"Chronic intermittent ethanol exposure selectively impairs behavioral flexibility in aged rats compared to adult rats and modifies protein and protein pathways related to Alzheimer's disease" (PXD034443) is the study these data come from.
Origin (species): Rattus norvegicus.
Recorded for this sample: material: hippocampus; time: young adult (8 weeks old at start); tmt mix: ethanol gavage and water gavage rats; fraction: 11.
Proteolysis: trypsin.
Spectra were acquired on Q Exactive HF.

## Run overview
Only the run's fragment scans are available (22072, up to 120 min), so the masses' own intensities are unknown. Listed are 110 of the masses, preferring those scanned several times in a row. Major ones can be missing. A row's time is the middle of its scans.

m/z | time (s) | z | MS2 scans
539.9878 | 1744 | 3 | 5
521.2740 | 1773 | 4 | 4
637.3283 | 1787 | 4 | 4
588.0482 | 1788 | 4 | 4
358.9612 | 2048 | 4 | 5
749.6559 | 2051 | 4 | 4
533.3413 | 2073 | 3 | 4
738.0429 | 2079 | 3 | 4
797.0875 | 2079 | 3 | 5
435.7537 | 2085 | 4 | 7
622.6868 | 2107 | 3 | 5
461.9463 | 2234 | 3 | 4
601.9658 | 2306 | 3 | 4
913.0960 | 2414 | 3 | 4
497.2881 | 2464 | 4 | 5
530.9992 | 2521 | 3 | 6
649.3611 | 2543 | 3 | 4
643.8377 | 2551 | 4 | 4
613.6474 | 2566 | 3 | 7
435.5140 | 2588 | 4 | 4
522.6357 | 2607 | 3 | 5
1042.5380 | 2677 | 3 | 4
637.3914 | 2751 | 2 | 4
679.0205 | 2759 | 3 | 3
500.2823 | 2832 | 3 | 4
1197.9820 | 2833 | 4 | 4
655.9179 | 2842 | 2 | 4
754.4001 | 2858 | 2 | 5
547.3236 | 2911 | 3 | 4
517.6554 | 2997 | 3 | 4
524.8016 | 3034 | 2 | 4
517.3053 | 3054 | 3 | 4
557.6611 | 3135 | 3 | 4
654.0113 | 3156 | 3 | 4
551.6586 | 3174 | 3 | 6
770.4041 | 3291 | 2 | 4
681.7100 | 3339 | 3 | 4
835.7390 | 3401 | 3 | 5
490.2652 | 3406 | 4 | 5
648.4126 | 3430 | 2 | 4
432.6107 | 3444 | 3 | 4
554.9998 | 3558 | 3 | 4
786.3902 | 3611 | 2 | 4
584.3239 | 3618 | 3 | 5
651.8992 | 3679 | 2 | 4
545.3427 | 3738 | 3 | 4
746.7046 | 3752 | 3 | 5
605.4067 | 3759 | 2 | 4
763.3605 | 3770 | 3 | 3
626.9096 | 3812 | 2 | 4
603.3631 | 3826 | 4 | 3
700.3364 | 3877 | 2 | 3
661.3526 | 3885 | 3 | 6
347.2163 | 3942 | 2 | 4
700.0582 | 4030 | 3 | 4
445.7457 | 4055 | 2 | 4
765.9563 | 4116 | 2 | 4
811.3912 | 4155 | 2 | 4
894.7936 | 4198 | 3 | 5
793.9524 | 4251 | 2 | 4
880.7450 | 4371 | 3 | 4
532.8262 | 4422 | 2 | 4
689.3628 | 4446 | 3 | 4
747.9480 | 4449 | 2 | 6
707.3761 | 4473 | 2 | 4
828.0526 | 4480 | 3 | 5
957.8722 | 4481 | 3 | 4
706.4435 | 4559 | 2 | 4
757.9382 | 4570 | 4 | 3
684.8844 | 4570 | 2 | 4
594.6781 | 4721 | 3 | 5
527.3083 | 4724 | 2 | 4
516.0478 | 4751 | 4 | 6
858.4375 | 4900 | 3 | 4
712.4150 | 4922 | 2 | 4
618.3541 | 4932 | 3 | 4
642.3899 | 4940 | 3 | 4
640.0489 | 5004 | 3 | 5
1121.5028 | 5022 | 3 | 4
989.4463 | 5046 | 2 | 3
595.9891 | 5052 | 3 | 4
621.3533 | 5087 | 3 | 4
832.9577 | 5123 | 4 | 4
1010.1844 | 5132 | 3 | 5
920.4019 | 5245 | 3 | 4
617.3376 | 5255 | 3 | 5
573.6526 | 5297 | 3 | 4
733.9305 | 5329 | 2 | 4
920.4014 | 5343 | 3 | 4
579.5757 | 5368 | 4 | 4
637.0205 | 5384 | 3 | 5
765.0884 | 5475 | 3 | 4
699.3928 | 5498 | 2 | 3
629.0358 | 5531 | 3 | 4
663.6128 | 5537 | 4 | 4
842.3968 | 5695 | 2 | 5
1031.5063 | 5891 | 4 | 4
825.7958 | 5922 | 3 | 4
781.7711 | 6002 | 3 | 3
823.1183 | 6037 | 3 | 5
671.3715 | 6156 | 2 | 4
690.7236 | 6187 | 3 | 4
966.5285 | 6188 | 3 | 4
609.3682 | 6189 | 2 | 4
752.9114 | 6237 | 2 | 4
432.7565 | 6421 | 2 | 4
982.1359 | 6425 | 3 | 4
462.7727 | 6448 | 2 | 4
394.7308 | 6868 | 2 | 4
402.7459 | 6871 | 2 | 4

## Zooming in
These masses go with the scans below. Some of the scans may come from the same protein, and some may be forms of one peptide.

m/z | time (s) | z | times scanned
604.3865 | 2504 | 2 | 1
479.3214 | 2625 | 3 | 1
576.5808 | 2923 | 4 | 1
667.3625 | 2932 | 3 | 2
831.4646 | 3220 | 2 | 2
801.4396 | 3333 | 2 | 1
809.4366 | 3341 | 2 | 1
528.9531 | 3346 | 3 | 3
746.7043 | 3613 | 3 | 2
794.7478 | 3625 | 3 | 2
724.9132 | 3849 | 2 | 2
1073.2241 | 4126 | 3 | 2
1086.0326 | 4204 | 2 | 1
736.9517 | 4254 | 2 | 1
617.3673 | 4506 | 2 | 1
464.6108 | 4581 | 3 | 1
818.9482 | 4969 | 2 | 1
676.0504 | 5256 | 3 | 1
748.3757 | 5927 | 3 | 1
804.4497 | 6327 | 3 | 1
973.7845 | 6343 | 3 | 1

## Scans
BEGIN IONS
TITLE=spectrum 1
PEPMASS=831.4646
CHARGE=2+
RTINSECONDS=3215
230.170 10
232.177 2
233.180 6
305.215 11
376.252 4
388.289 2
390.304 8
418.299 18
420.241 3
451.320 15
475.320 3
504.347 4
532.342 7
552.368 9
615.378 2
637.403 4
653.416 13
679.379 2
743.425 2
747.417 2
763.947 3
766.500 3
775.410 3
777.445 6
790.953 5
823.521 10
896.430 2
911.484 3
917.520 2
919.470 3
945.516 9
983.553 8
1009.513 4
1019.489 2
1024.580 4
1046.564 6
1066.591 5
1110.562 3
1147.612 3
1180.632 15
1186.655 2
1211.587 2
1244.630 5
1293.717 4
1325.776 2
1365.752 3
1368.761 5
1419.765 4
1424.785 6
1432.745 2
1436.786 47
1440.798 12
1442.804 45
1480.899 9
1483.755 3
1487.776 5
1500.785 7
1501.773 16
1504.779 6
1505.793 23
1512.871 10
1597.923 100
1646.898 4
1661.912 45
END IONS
Peptide candidates: {"[TMTpro]-INM[Oxidation]C[Carbamidomethyl]GLTTK[TMTpro]": "99%"}
Identified fragments:
305.215: whole tag
390.304: a1
418.299: b1
451.320: y1
504.347: a2
532.342: b2
552.368: y2
615.378: b3-CH4SO
653.416: y3
679.379: b3
766.500: y4
775.410: b4-CH4SO
823.521: y5
896.430: b5
945.516: b6-CH4SO
983.553: y6
1009.513: b6
1046.564: b7-CH4SO
1066.591: y7-CH4SO
1110.562: b7
1147.612: b8-CH4SO
1180.632: y8-CH4SO
1244.630: y8
1661.912: parent

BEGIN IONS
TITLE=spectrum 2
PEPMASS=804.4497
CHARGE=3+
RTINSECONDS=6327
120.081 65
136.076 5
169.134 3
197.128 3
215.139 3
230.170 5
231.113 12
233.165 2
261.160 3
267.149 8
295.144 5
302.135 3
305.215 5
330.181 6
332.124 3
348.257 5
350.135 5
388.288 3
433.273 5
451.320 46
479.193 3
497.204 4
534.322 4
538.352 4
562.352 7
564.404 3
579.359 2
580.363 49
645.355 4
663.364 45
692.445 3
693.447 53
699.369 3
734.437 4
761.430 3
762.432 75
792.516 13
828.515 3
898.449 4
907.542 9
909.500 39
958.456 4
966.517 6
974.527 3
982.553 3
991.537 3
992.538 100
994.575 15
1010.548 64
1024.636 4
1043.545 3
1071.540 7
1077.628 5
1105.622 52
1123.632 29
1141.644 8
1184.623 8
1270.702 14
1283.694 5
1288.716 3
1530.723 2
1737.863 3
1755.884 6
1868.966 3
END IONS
Peptide candidates: {"[TMTpro]-QTEVFTLFFSDVLEK[TMTpro]": "99%"}
Identified fragments:
120.081: immonium F
197.128: internal-TL-H2O
215.139: internal-TL
233.165: internal-LF-CO
261.160: internal-LF
267.149: internal-FF-CO
295.144: internal-FF
302.135: internal-SDV
305.215: whole tag
332.124: internal-FSD-H2O
350.135: internal-FSD
433.273: b1
451.320: y1
497.204: internal-FFSD
534.322: b2
562.352: y2-H2O
580.363: y2
645.355: b3-H2O
663.364: b3
693.447: y3
734.437: a4
762.432: b4
792.516: y4
907.542: y5
909.500: b5
982.553: a6
992.538: b6-H2O
994.575: y6
1010.548: b6
1105.622: b7-H2O
1123.632: b7
1141.644: y7
1270.702: b8
1288.716: y8

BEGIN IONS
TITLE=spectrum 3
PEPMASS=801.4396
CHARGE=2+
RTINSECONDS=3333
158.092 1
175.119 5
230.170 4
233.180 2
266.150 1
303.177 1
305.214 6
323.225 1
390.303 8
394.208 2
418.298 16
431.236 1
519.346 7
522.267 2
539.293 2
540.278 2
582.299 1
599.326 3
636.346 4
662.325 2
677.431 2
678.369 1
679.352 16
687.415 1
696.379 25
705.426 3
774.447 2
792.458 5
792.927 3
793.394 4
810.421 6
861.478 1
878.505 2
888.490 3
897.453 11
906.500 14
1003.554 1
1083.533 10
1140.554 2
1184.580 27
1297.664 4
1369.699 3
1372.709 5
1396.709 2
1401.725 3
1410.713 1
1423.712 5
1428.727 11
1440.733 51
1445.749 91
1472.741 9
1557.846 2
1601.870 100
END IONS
Peptide candidates: {"[TMTpro]-ITWSNPPAQGAR": "99%"}
Identified fragments:
158.092: y1-NH3
175.119: y1
266.150: internal-PPA
303.177: y3
305.214: whole tag
390.303: a1
394.208: internal-PPAQ
418.298: b1
431.236: y4
519.346: b2
522.267: internal-PPAQGA
582.299: y6-NH3
599.326: y6
677.431: a3
679.352: y7-NH3
687.415: b3-H2O
696.379: y7
705.426: b3
774.447: b4-H2O
792.458: b4
792.927: parent-NH3^2
793.394: y8-NH3
810.421: y8
878.505: a5
888.490: b5-H2O
897.453: y9
906.500: b5
1003.554: b6
1083.533: y10
1184.580: y11
1601.870: parent

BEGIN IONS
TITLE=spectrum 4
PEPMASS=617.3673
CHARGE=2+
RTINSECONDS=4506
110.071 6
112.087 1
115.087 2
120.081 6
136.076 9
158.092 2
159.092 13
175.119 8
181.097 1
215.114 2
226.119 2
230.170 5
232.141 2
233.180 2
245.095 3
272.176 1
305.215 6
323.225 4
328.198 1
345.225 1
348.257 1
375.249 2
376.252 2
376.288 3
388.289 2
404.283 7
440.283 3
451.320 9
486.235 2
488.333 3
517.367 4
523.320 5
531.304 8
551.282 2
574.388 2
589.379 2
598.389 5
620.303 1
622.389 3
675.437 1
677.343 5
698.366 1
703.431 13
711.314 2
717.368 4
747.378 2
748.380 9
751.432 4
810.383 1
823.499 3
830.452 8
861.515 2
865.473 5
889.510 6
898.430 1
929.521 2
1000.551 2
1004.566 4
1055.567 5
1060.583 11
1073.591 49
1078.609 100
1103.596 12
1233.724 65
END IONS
Peptide candidates: {"[TMTpro]-VIGEWIGR": "99%"}
Identified fragments:
112.087: immonium R-NH3
158.092: y1-NH3
159.092: immonium W
175.119: y1
215.114: y2-NH3
232.141: y2
305.215: whole tag
328.198: y3-NH3
345.225: y3
376.288: a1
404.283: b1
517.367: b2
531.304: y4
574.388: b3
675.437: a4
703.431: b4
717.368: y6
830.452: y7
861.515: a5
889.510: b5
1233.724: parent

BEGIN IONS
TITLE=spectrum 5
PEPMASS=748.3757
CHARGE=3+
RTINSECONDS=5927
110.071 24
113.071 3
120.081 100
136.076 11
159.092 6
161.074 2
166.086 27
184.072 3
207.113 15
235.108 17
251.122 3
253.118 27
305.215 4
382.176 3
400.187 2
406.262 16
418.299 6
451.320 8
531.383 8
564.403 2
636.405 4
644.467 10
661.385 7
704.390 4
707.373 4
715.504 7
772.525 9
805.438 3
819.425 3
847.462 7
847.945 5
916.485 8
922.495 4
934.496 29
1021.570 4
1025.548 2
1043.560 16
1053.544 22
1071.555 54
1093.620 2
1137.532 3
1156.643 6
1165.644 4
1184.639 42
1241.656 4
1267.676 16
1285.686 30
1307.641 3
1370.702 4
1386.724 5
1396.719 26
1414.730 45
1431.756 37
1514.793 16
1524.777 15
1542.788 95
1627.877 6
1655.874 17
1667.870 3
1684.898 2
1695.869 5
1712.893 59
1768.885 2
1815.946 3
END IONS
Peptide candidates: {"[TMTpro]-TPGTWSHITEQIGMFSF": "99%"}
Identified fragments:
110.071: immonium H
120.081: immonium F
159.092: immonium W
166.086: y1
235.108: y2-H2O
253.118: y2
305.215: whole tag
382.176: y3-H2O
400.187: y3
406.262: b1
661.385: b4
847.462: b5
847.945: b13-H2O^2
916.485: b6-H2O
934.496: b6
1043.560: a7
1053.544: b7-H2O
1071.555: b7
1156.643: a8
1184.639: b8
1267.676: b9-H2O
1285.686: b9
1396.719: b10-H2O
1414.730: b10
1514.793: a11
1524.777: b11-H2O
1542.788: b11
1627.877: a12
1655.874: b12
1684.898: a13
1695.869: b13-NH3
1712.893: b13

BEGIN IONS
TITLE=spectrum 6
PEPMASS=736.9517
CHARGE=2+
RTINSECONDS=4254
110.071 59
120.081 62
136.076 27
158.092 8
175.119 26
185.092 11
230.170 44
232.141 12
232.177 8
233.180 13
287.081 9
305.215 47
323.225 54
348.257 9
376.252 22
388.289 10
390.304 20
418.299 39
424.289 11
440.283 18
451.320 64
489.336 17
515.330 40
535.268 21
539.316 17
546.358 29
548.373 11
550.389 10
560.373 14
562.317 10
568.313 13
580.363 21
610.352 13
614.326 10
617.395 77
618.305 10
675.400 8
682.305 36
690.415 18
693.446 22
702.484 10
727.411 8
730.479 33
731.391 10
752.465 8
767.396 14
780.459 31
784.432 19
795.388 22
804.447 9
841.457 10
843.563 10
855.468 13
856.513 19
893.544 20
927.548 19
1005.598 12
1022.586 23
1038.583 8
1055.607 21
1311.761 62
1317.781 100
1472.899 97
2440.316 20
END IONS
Peptide candidates: {"[TMTpro]-IQAYLEK[TMTpro]": "99%"}
Identified fragments:
136.076: immonium Y
305.215: whole tag
390.304: a1
418.299: b1
451.320: y1
546.358: b2
580.363: y2
617.395: b3
693.446: y3
752.465: a4
780.459: b4
856.513: y4
893.544: b5
927.548: y5
1022.586: b6
1038.583: y6-NH3
1055.607: y6
1472.899: parent

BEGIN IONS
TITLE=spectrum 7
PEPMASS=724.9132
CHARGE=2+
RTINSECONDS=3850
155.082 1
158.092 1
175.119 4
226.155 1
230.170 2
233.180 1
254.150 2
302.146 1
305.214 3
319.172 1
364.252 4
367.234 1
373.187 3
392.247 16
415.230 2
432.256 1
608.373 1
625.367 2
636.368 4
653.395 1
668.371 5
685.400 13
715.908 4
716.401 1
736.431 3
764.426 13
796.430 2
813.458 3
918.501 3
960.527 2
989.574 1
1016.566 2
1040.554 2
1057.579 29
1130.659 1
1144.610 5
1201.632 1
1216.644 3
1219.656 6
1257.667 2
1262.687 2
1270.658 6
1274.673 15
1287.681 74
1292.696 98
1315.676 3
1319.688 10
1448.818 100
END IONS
Peptide candidates: {"[TMTpro]-SPFQPGVLGSR": "99%"}
Identified fragments:
158.092: y1-NH3
175.119: y1
254.150: internal-PGV
302.146: y3-NH3
305.214: whole tag
319.172: y3
364.252: a1
367.234: internal-PGVL
373.187: internal-PFQ
392.247: b1
415.230: y4-NH3
432.256: y4
608.373: a3
636.368: b3
668.371: y7-NH3
685.400: y7
715.908: parent-H2O^2
716.401: parent-NH3^2
736.431: a4
764.426: b4
796.430: y8-NH3
813.458: y8
918.501: b6
960.527: y9
1040.554: y10-NH3
1057.579: y10
1130.659: b8
1448.818: parent

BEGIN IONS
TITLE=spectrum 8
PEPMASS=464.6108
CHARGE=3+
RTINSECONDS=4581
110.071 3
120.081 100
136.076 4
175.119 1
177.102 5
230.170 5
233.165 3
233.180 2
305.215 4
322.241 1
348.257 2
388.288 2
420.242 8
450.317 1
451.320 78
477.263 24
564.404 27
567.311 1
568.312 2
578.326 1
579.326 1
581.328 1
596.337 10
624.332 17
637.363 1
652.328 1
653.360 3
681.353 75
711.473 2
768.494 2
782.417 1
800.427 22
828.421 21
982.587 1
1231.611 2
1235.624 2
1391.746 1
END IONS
Peptide candidates: {"[TMTpro]-DGFGFIK[TMTpro]": "99%"}
Identified fragments:
120.081: immonium F
305.215: whole tag
420.242: b1
451.320: y1
477.263: b2
564.404: y2
596.337: a3
624.332: b3
653.360: a4
681.353: b4
711.473: y3
768.494: y4
800.427: a5
828.421: b5

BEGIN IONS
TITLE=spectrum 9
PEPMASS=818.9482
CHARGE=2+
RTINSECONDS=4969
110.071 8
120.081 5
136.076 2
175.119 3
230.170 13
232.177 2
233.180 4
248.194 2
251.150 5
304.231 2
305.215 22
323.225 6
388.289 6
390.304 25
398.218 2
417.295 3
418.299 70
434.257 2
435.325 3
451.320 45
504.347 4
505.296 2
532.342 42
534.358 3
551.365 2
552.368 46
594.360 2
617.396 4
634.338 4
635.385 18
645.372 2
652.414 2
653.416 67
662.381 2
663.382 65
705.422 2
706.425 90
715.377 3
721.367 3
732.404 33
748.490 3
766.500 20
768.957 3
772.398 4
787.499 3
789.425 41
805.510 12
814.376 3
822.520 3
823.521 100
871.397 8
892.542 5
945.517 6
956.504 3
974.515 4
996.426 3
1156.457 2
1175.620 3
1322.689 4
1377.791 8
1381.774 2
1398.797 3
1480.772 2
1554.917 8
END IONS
Relative to scan 1, this peptide measures about 25.03 Da lighter. Shared peaks include scan 1's b1, b2, y1, y2, y3, y4 and y5. Moved by the same mass: that scan's b5 to 871.397.
Peptide candidates: {"[TMTpro]-INMC[Trioxidation]GLTTK[TMTpro]": "90%"}
Identified fragments:
305.215: whole tag
390.304: a1
418.299: b1
451.320: y1
504.347: a2
532.342: b2
534.358: y2-H2O
552.368: y2
635.385: a3
645.372: b3-H2O
653.416: y3
663.382: b3
748.490: y4-H2O
766.500: y4
805.510: y5-H2O
814.376: b4
823.521: y5
871.397: b5
956.504: y6-H2O
974.515: y6

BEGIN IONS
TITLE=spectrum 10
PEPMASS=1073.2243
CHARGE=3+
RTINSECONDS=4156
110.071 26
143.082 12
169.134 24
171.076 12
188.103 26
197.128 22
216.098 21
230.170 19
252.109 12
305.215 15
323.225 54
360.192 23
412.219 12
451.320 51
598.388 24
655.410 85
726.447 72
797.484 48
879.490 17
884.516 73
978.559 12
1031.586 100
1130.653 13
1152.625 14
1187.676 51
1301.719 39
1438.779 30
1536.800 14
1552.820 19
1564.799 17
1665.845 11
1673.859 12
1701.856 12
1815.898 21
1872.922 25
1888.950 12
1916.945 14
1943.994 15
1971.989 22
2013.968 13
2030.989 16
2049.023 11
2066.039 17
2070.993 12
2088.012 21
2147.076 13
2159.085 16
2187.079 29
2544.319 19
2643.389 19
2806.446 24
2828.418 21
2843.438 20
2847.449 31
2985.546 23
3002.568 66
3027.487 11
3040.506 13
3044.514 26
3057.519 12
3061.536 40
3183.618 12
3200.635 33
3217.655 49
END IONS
Peptide candidates: {"[TMTpro]-NTPVYVSSPTWENHNGVFSAAGFK[TMTpro]": "99%"}
Identified fragments:
110.071: immonium H
143.082: internal-AA
169.134: internal-PV-CO
197.128: internal-PV
252.109: internal-NH
305.215: whole tag
360.192: internal-PVY
451.320: y1
598.388: y2
655.410: y3
726.447: y4
797.484: y5
879.490: b5
884.516: y6
978.559: b6
1031.586: y7
1130.653: y8
1152.625: b8
1187.676: y9
1301.719: y10
1438.779: y11
1536.800: b11
1552.820: y12
1665.845: b12
1888.950: a14
1916.945: b14
2013.968: b15-NH3
2030.989: b15
2049.023: y16-NH3
2066.039: y16
2070.993: b16-NH3
2088.012: b16
2159.085: a17
2187.079: b17
3217.655: parent

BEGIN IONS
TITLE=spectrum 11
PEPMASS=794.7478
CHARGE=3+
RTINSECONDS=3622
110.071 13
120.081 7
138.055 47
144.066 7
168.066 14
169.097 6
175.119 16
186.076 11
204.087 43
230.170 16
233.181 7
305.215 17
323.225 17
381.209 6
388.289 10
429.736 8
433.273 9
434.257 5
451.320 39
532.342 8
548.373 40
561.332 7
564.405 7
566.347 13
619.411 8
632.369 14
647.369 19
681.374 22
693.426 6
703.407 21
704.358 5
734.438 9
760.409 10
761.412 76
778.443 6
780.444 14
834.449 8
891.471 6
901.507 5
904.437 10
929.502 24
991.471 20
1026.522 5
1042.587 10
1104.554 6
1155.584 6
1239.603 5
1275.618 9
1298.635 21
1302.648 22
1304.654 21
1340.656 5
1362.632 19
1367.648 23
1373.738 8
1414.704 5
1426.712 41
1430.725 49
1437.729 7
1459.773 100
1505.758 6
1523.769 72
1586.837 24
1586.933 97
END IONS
Peptide candidates: {"[TMTpro]-GGIDNPAITSDQEVDDK[TMTpro]": "99%"}
Identified fragments:
305.215: whole tag
451.320: y1
532.342: b3
566.347: y2
647.369: b4
681.374: y3
761.412: b5
780.444: y4
891.471: y5-H2O
901.507: a7
929.502: b7
1042.587: b8
1239.603: y8
1340.656: y9

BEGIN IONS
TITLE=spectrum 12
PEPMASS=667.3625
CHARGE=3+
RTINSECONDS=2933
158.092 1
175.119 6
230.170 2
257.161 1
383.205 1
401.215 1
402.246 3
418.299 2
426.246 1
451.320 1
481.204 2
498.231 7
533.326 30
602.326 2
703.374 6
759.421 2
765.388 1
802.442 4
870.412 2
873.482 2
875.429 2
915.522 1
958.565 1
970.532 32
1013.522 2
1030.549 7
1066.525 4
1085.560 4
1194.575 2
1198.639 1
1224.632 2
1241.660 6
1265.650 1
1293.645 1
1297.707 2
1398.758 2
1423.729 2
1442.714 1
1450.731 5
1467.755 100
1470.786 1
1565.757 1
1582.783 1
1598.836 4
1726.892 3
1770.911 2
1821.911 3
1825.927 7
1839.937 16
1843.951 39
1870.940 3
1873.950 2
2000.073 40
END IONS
Peptide candidates: {"[TMTpro]-LDPERDPAVTAEQVR": "99%"}
Identified fragments:
158.092: y1-NH3
175.119: y1
257.161: y2-NH3
383.205: internal-PER
402.246: y3
418.299: b1
498.231: internal-DPER
533.326: b2
602.326: y5
703.374: y6
759.421: b4
802.442: y7
873.482: y8
915.522: b5
970.532: y9
1013.522: b6-NH3
1030.549: b6
1085.560: y10
1198.639: b8
1224.632: y11-NH3
1241.660: y11
1297.707: b9
1398.758: b10
1450.731: y13-NH3
1467.755: y13
1565.757: y14-NH3
1582.783: y14
1598.836: b12
1726.892: b13
2000.073: parent

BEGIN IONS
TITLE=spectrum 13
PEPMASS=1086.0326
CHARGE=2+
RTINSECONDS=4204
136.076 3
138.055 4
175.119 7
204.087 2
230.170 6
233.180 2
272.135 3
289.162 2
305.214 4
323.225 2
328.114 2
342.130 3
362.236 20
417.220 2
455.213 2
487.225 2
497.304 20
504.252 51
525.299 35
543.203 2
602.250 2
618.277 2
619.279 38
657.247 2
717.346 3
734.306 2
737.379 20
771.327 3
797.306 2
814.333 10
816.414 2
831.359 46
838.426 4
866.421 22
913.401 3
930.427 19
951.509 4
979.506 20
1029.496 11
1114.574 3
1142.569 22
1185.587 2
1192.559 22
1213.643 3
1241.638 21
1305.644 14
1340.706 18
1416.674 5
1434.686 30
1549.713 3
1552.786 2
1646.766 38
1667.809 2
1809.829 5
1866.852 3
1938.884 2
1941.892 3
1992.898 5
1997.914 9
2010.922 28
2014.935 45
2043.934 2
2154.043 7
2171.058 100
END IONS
Peptide candidates: {"[TMTpro]-GYPDEIYVVPDDSQNR": "99%"}
Identified fragments:
136.076: immonium Y
175.119: y1
272.135: y2-NH3
289.162: y2
305.214: whole tag
328.114: internal-PDD
342.130: internal-PDE
362.236: b1
417.220: y3
455.213: internal-PDEI
487.225: y4-NH3
497.304: a2
504.252: y4
525.299: b2
543.203: internal-PDDSQ
602.250: y5-NH3
618.277: internal-PDEIY
619.279: y5
657.247: internal-PDDSQN
717.346: internal-PDEIYV
734.306: y6
737.379: b4
814.333: y7-NH3
831.359: y7
838.426: a5
866.421: b5
913.401: y8-NH3
930.427: y8
951.509: a6
979.506: b6
1029.496: y9
1114.574: a7
1142.569: b7
1192.559: y10
1213.643: a8
1241.638: b8
1305.644: y11
1340.706: b9
1416.674: y12-H2O
1434.686: y12
1549.713: y13
1552.786: b11
1646.766: y14
1667.809: b12
1809.829: y15
2171.058: parent

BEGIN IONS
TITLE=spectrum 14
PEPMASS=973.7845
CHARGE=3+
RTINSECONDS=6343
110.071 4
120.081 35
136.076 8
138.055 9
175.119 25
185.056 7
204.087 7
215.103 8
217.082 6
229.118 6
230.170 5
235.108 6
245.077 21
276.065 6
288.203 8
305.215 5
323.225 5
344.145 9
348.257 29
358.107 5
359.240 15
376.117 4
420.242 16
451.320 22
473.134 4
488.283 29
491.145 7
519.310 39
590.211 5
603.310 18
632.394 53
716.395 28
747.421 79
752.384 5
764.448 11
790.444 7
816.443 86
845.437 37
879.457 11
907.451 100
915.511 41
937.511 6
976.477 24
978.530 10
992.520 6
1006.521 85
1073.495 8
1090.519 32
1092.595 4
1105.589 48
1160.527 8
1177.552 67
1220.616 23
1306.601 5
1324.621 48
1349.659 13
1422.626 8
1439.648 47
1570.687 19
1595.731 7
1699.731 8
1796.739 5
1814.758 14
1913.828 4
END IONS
Peptide candidates: {"[TMTpro]-DVLDC[Carbamidomethyl]VVDEMDFSNMELDEALR": "99%"}
Identified fragments:
120.081: immonium F
175.119: y1
215.103: internal-VD
217.082: internal-DE-CO
229.118: internal-LD
235.108: internal-FS
245.077: internal-DE
276.065: internal-DC[Carbamidomethyl]
288.203: y2
305.215: whole tag
344.145: internal-VDE
358.107: internal-DEM-H2O
359.240: y3
376.117: internal-DEM
420.242: b1
488.283: y4
491.145: internal-DEMD
519.310: b2
603.310: y5
632.394: b3
716.395: y6
747.421: b4
845.437: y7
879.457: a5
907.451: b5
976.477: y8
978.530: a6
1006.521: b6
1073.495: y9-NH3
1090.519: y9
1105.589: b7
1160.527: y10-NH3
1177.552: y10
1220.616: b8
1306.601: y11-H2O
1324.621: y11
1349.659: b9
1422.626: y12-NH3
1439.648: y12
1570.687: y13
1595.731: b11
1699.731: y14
1796.739: y15-H2O
1814.758: y15
1913.828: y16

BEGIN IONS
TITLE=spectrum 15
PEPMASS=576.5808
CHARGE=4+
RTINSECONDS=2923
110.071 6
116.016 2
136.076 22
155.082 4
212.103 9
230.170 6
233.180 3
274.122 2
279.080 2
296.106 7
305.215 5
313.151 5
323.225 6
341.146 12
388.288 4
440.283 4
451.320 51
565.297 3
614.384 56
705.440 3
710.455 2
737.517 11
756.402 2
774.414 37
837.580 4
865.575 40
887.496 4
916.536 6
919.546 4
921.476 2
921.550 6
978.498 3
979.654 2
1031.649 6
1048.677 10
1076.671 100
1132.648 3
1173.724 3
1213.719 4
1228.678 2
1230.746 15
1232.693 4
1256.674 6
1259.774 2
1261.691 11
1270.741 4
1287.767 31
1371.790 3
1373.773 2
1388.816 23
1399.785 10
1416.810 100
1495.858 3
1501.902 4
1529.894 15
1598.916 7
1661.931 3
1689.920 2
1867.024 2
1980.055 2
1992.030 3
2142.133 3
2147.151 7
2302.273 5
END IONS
Peptide candidates: {"[TMTpro]-K[TMTpro]QPNPGGELC[Carbamidomethyl]YK[TMTpro]": "99%"}
Identified fragments:
136.076: immonium Y
155.082: internal-PG
212.103: internal-PN
274.122: internal-LC[Carbamidomethyl]
305.215: whole tag
341.146: internal-PGGE
451.320: y1
614.384: y2
737.517: b1
756.402: y3-H2O
774.414: y3
837.580: a2
865.575: b2
887.496: y4
1048.677: a4
1076.671: b4
1173.724: b5
1213.719: b6-NH3
1230.746: b6
1259.774: a7
1270.741: b7-NH3
1287.767: b7
1388.816: a8
1399.785: b8-NH3
1416.810: b8
1501.902: a9
1529.894: b9
1661.931: a10
1689.920: b10

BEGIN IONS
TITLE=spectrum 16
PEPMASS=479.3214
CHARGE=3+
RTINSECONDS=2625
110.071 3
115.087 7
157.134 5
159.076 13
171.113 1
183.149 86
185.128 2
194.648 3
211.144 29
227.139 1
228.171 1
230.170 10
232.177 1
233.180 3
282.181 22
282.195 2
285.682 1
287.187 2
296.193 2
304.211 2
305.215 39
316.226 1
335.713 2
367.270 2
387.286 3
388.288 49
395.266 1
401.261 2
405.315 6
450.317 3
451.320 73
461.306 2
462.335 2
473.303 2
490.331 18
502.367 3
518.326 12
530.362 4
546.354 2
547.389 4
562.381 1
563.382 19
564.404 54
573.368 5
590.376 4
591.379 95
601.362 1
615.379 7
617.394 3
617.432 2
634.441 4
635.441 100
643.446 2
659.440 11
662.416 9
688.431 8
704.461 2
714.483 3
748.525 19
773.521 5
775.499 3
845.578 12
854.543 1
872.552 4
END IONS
Peptide candidates: {"TGK[TMTpro]PIAIK[TMTpro]": "99%"}
Identified fragments:
157.134: internal-IA-CO
159.076: b2
183.149: internal-PI-CO
185.128: internal-IA
211.144: internal-PI
282.181: internal-PIA
287.187: b3-H2O^2
296.193: b3^2
305.215: whole tag
335.713: b4-H2O^2
395.266: internal-PIAI
401.261: b5^2
451.320: y1
462.335: internal-GK[TMTpro]-CO
490.331: internal-GK[TMTpro]
502.367: internal-K[TMTpro]P-CO
530.362: internal-K[TMTpro]P
563.382: a3
564.404: y2
573.368: b3-H2O
591.379: b3
617.432: y3-H2O
635.441: y3
643.446: internal-K[TMTpro]PI
659.440: y7-NH3^2
688.431: b4
714.483: internal-K[TMTpro]PIA
748.525: y4
845.578: y5
854.543: b6-H2O
872.552: b6

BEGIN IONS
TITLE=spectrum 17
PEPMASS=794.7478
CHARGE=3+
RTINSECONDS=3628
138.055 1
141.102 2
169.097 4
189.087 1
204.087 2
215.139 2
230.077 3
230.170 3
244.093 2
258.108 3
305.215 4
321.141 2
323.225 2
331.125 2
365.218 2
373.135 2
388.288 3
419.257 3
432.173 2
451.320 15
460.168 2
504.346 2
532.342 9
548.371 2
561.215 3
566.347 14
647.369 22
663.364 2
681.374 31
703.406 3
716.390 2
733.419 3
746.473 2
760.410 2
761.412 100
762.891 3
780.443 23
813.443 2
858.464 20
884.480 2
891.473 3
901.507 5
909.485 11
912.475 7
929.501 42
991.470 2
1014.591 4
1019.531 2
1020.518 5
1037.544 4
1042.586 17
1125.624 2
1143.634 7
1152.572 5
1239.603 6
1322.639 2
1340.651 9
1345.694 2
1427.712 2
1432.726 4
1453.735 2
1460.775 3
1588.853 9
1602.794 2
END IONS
The same precursor as scan 11 and at about the same time. Shared peaks include scan 11's b7, b8, y1, y2, y3, y4, y8 and y9.
Peptide candidates: {"[TMTpro]-GGIDNPAITSDQEVDDK[TMTpro]": "99%"}
Identified fragments:
141.102: internal-PA-CO
169.097: internal-PA
189.087: internal-TS
215.139: internal-IT
230.077: internal-DN
244.093: internal-DQ
258.108: internal-QE
305.215: whole tag
331.125: internal-SDQ
373.135: internal-DQE
419.257: b2
432.173: internal-TSDQ
451.320: y1
460.168: internal-SDQE
504.346: a3
532.342: b3
566.347: y2
647.369: b4
663.364: y3-H2O
681.374: y3
733.419: a5
761.412: b5
762.891: y11^2
780.443: y4
858.464: b6
891.473: y5-H2O
901.507: a7
909.485: y5
912.475: b7-NH3
929.501: b7
1014.591: a8
1019.531: y6-H2O
1020.518: y6-NH3
1037.544: y6
1042.586: b8
1125.624: b9-H2O
1143.634: b9
1152.572: y7
1239.603: y8
1322.639: y9-H2O
1340.651: y9
1345.694: b11
1453.735: y10
1602.794: b13

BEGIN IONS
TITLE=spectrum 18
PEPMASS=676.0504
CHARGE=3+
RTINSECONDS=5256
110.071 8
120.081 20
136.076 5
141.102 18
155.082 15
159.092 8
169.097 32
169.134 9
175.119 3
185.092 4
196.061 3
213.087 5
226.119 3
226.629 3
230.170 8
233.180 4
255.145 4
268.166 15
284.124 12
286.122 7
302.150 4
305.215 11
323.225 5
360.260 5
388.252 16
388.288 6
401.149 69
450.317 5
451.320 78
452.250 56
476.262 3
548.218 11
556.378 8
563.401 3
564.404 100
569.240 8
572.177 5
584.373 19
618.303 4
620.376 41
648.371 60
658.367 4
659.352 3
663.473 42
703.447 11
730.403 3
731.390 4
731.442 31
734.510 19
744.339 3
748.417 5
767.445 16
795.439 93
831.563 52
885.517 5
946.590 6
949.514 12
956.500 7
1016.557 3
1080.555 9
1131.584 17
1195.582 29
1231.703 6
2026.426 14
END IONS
Peptide candidates: {"[TMTpro]-M[Oxidation]PVFPGMDPAVLK[TMTpro]": "99%"}
Identified fragments:
120.081: immonium F
141.102: internal-PA-CO
155.082: internal-PG
169.097: internal-PA
185.092: internal-DP-CO
213.087: internal-DP
268.166: internal-PAV
284.124: internal-DPA
286.122: internal-PGM
302.150: internal-FPG
305.215: whole tag
401.149: internal-PGMD
451.320: y1
452.250: b1
564.404: y2
569.240: internal-PGMDPA
584.373: b3-CH4SO
620.376: a3
648.371: b3
663.473: y3
731.442: b4-CH4SO
734.510: y4
767.445: a4
795.439: b4
831.563: y5
885.517: b6-CH4SO
946.590: y6
949.514: b6
1016.557: b7-CH4SO
1080.555: b7
1131.584: b8-CH4SO
1195.582: b8
1231.703: y9

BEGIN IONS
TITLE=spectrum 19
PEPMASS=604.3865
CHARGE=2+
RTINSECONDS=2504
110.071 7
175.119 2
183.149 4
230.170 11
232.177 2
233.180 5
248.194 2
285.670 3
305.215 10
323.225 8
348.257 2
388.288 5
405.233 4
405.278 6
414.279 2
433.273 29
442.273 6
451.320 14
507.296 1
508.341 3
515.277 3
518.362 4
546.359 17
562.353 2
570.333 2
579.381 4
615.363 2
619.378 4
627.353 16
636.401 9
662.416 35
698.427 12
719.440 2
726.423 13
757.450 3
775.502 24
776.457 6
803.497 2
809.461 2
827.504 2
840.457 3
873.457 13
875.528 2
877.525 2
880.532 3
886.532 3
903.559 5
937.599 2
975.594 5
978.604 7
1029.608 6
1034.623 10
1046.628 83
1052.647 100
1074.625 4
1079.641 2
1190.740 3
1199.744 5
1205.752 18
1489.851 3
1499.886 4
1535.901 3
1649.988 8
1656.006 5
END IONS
Peptide candidates: unidentified

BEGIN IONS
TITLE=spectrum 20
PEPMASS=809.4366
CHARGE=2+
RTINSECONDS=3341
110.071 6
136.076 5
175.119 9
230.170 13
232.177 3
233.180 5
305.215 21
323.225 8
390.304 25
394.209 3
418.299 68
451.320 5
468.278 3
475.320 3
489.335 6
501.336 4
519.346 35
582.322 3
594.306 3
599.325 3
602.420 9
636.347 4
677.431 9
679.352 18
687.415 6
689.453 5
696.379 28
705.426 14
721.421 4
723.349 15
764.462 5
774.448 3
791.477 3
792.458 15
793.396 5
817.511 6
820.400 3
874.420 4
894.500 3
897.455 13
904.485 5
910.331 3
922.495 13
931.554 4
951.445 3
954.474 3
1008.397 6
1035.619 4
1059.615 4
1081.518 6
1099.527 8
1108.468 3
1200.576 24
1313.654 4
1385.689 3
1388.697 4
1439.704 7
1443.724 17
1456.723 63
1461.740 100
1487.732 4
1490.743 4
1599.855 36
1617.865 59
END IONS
Compared with scan 3, this peptide measures about 15.99 Da heavier. The peaks in common include that scan's b1, b2, y1, y6, y7 and y9. Shifted by that mass: that scan's b3 to 721.421, b5 to 922.495, y10 to 1099.527, y11 to 1200.576.
Peptide candidates: {"[TMTpro]-ITW[Oxidation]SNPPAQGAR": "50%", "another sequence or form": "50%"}
Identified fragments:
175.119: y1
305.215: whole tag
390.304: a1
394.209: internal-PPAQ
418.299: b1
501.336: b2-H2O
519.346: b2
599.325: y6
679.352: y7-NH3
696.379: y7
721.421: b3
793.396: y8-NH3
894.500: a5
897.455: y9
904.485: b5-H2O
922.495: b5
1081.518: y10-H2O
1099.527: y10
1200.576: y11
1617.865: parent

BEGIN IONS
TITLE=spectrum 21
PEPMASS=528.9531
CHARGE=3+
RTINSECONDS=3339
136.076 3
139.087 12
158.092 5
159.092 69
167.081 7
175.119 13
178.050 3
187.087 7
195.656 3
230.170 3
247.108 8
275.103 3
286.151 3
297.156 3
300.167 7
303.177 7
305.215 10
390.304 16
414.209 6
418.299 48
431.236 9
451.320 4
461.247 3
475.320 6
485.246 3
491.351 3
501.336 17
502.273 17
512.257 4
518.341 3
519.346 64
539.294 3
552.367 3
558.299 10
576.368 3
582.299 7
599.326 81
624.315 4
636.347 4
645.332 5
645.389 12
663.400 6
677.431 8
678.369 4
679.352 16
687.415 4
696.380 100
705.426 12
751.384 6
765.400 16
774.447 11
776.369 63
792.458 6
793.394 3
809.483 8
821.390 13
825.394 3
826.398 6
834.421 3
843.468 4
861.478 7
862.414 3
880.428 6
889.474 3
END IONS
Against scan 3, the neutral mass is about 17.03 Da lighter. Shared peaks include scan 3's b2, b3, b4, y1, y3, y4, y6 and y7. Shifted by that mass: that scan's b5 to 889.474, y8 to 793.394, y9 to 880.428.
Peptide candidates: {"[TMTpro]-ITWSN[Ammonia-loss]PPAQGAR": "90%"}
Identified fragments:
158.092: y1-NH3
159.092: immonium W
175.119: y1
286.151: y3-NH3
297.156: internal-PAQ
300.167: y6^2
303.177: y3
305.215: whole tag
390.304: a1
414.209: y4-NH3
418.299: b1
431.236: y4
485.246: y5-NH3
491.351: a2
501.336: b2-H2O
502.273: y5
519.346: b2
582.299: y6-NH3
599.326: y6
677.431: a3
679.352: y7-NH3
687.415: b3-H2O
696.380: y7
705.426: b3
774.447: b4-H2O
776.369: y8-NH3
792.458: b4
793.394: y8
861.478: a5
862.414: y9-H2O
880.428: y9
889.474: b5

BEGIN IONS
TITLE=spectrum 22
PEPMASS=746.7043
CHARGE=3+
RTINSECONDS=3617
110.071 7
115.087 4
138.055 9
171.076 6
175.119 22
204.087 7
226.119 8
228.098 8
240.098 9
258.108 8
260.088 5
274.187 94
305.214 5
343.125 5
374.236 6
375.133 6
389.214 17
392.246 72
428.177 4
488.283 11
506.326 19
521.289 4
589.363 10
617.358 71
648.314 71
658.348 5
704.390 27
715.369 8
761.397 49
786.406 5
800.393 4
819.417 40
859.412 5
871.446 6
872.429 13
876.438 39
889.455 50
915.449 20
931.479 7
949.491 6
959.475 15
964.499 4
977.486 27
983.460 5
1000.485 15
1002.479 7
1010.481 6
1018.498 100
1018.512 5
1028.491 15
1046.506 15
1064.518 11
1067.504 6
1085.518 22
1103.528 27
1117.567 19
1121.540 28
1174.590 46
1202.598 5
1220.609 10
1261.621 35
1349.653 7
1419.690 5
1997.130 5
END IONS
Peptide candidates: no peptide assigned

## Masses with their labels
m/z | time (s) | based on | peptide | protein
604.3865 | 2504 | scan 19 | unassigned | -
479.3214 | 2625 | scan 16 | TGK[TMTpro]PIAIK[TMTpro] | Csde1
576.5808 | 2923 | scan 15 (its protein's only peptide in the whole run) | [TMTpro]-K[TMTpro]QPNPGGELC[Carbamidomethyl]YK[TMTpro] | Ttll12 (rests on one peptide)
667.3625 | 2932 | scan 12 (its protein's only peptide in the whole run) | [TMTpro]-LDPERDPAVTAEQVR | Map3k10 (rests on one peptide)
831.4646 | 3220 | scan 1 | [TMTpro]-INM[Oxidation]C[Carbamidomethyl]GLTTK[TMTpro] | Got1
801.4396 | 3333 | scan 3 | [TMTpro]-ITWSNPPAQGAR | Got1
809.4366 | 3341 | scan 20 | [TMTpro]-ITW[Oxidation]SNPPAQGAR (uncertain) | Got1, if the peptide is right
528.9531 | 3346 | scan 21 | [TMTpro]-ITWSN[Ammonia-loss]PPAQGAR | Got1
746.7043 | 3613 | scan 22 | unassigned | -
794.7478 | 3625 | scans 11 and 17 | [TMTpro]-GGIDNPAITSDQEVDDK[TMTpro] | Arhgap5
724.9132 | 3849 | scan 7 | [TMTpro]-SPFQPGVLGSR | KIAA1671 homolog (A0A0G2JZ88)
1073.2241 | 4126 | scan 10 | [TMTpro]-NTPVYVSSPTWENHNGVFSAAGFK[TMTpro] | Got1
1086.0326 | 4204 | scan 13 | [TMTpro]-GYPDEIYVVPDDSQNR | Arhgap5
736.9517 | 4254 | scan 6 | [TMTpro]-IQAYLEK[TMTpro] | C5h8orf34
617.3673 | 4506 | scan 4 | [TMTpro]-VIGEWIGR | C5h8orf34
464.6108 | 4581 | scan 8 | [TMTpro]-DGFGFIK[TMTpro] | Csde1
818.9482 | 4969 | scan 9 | [TMTpro]-INMC[Trioxidation]GLTTK[TMTpro] | Got1
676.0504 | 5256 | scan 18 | [TMTpro]-M[Oxidation]PVFPGMDPAVLK[TMTpro] | KIAA1671 homolog (A0A0G2JZ88)
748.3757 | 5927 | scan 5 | [TMTpro]-TPGTWSHITEQIGMFSF | Got1
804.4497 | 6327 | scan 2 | [TMTpro]-QTEVFTLFFSDVLEK[TMTpro] | Arhgap5
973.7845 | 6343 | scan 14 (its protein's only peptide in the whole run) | [TMTpro]-DVLDC[Carbamidomethyl]VVDEMDFSNMELDEALR | Iqsec3 (rests on one peptide)

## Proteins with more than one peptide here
- Scans 1, 3, 5, 9, 10 and 21: 4 peptides of Aspartate aminotransferase, cytoplasmic (Got1, P13221). These scans cover residues 131-154, 294-305, 347-363 and 388-396 of its 413 residues. Scan 20 may belong here too.
- Scans 2, 11, 13 and 17: 3 peptides of Rho GTPase-activating protein 5 (Arhgap5, A6HBI5). These scans cover residues 927-941, 1103-1118 and 1210-1226 of its 1503 residues.
- Scans 4 and 6: 2 peptides of Similar to human chromosome 8 open reading frame 34 (C5h8orf34, D3ZPH6). These scans cover residues 9-15 and 183-190 of its 462 residues.
- Scans 7 and 18: 2 peptides of KIAA1671 homolog (Kiaa1671, A0A0G2JZ88). These scans cover residues 1685-1697 and 1724-1734 of its 1770 residues.
- Scans 8 and 16: 2 peptides of Cold shock domain-containing protein E1 (Csde1, P18395). These scans cover residues 79-86 and 358-364 of its 798 residues.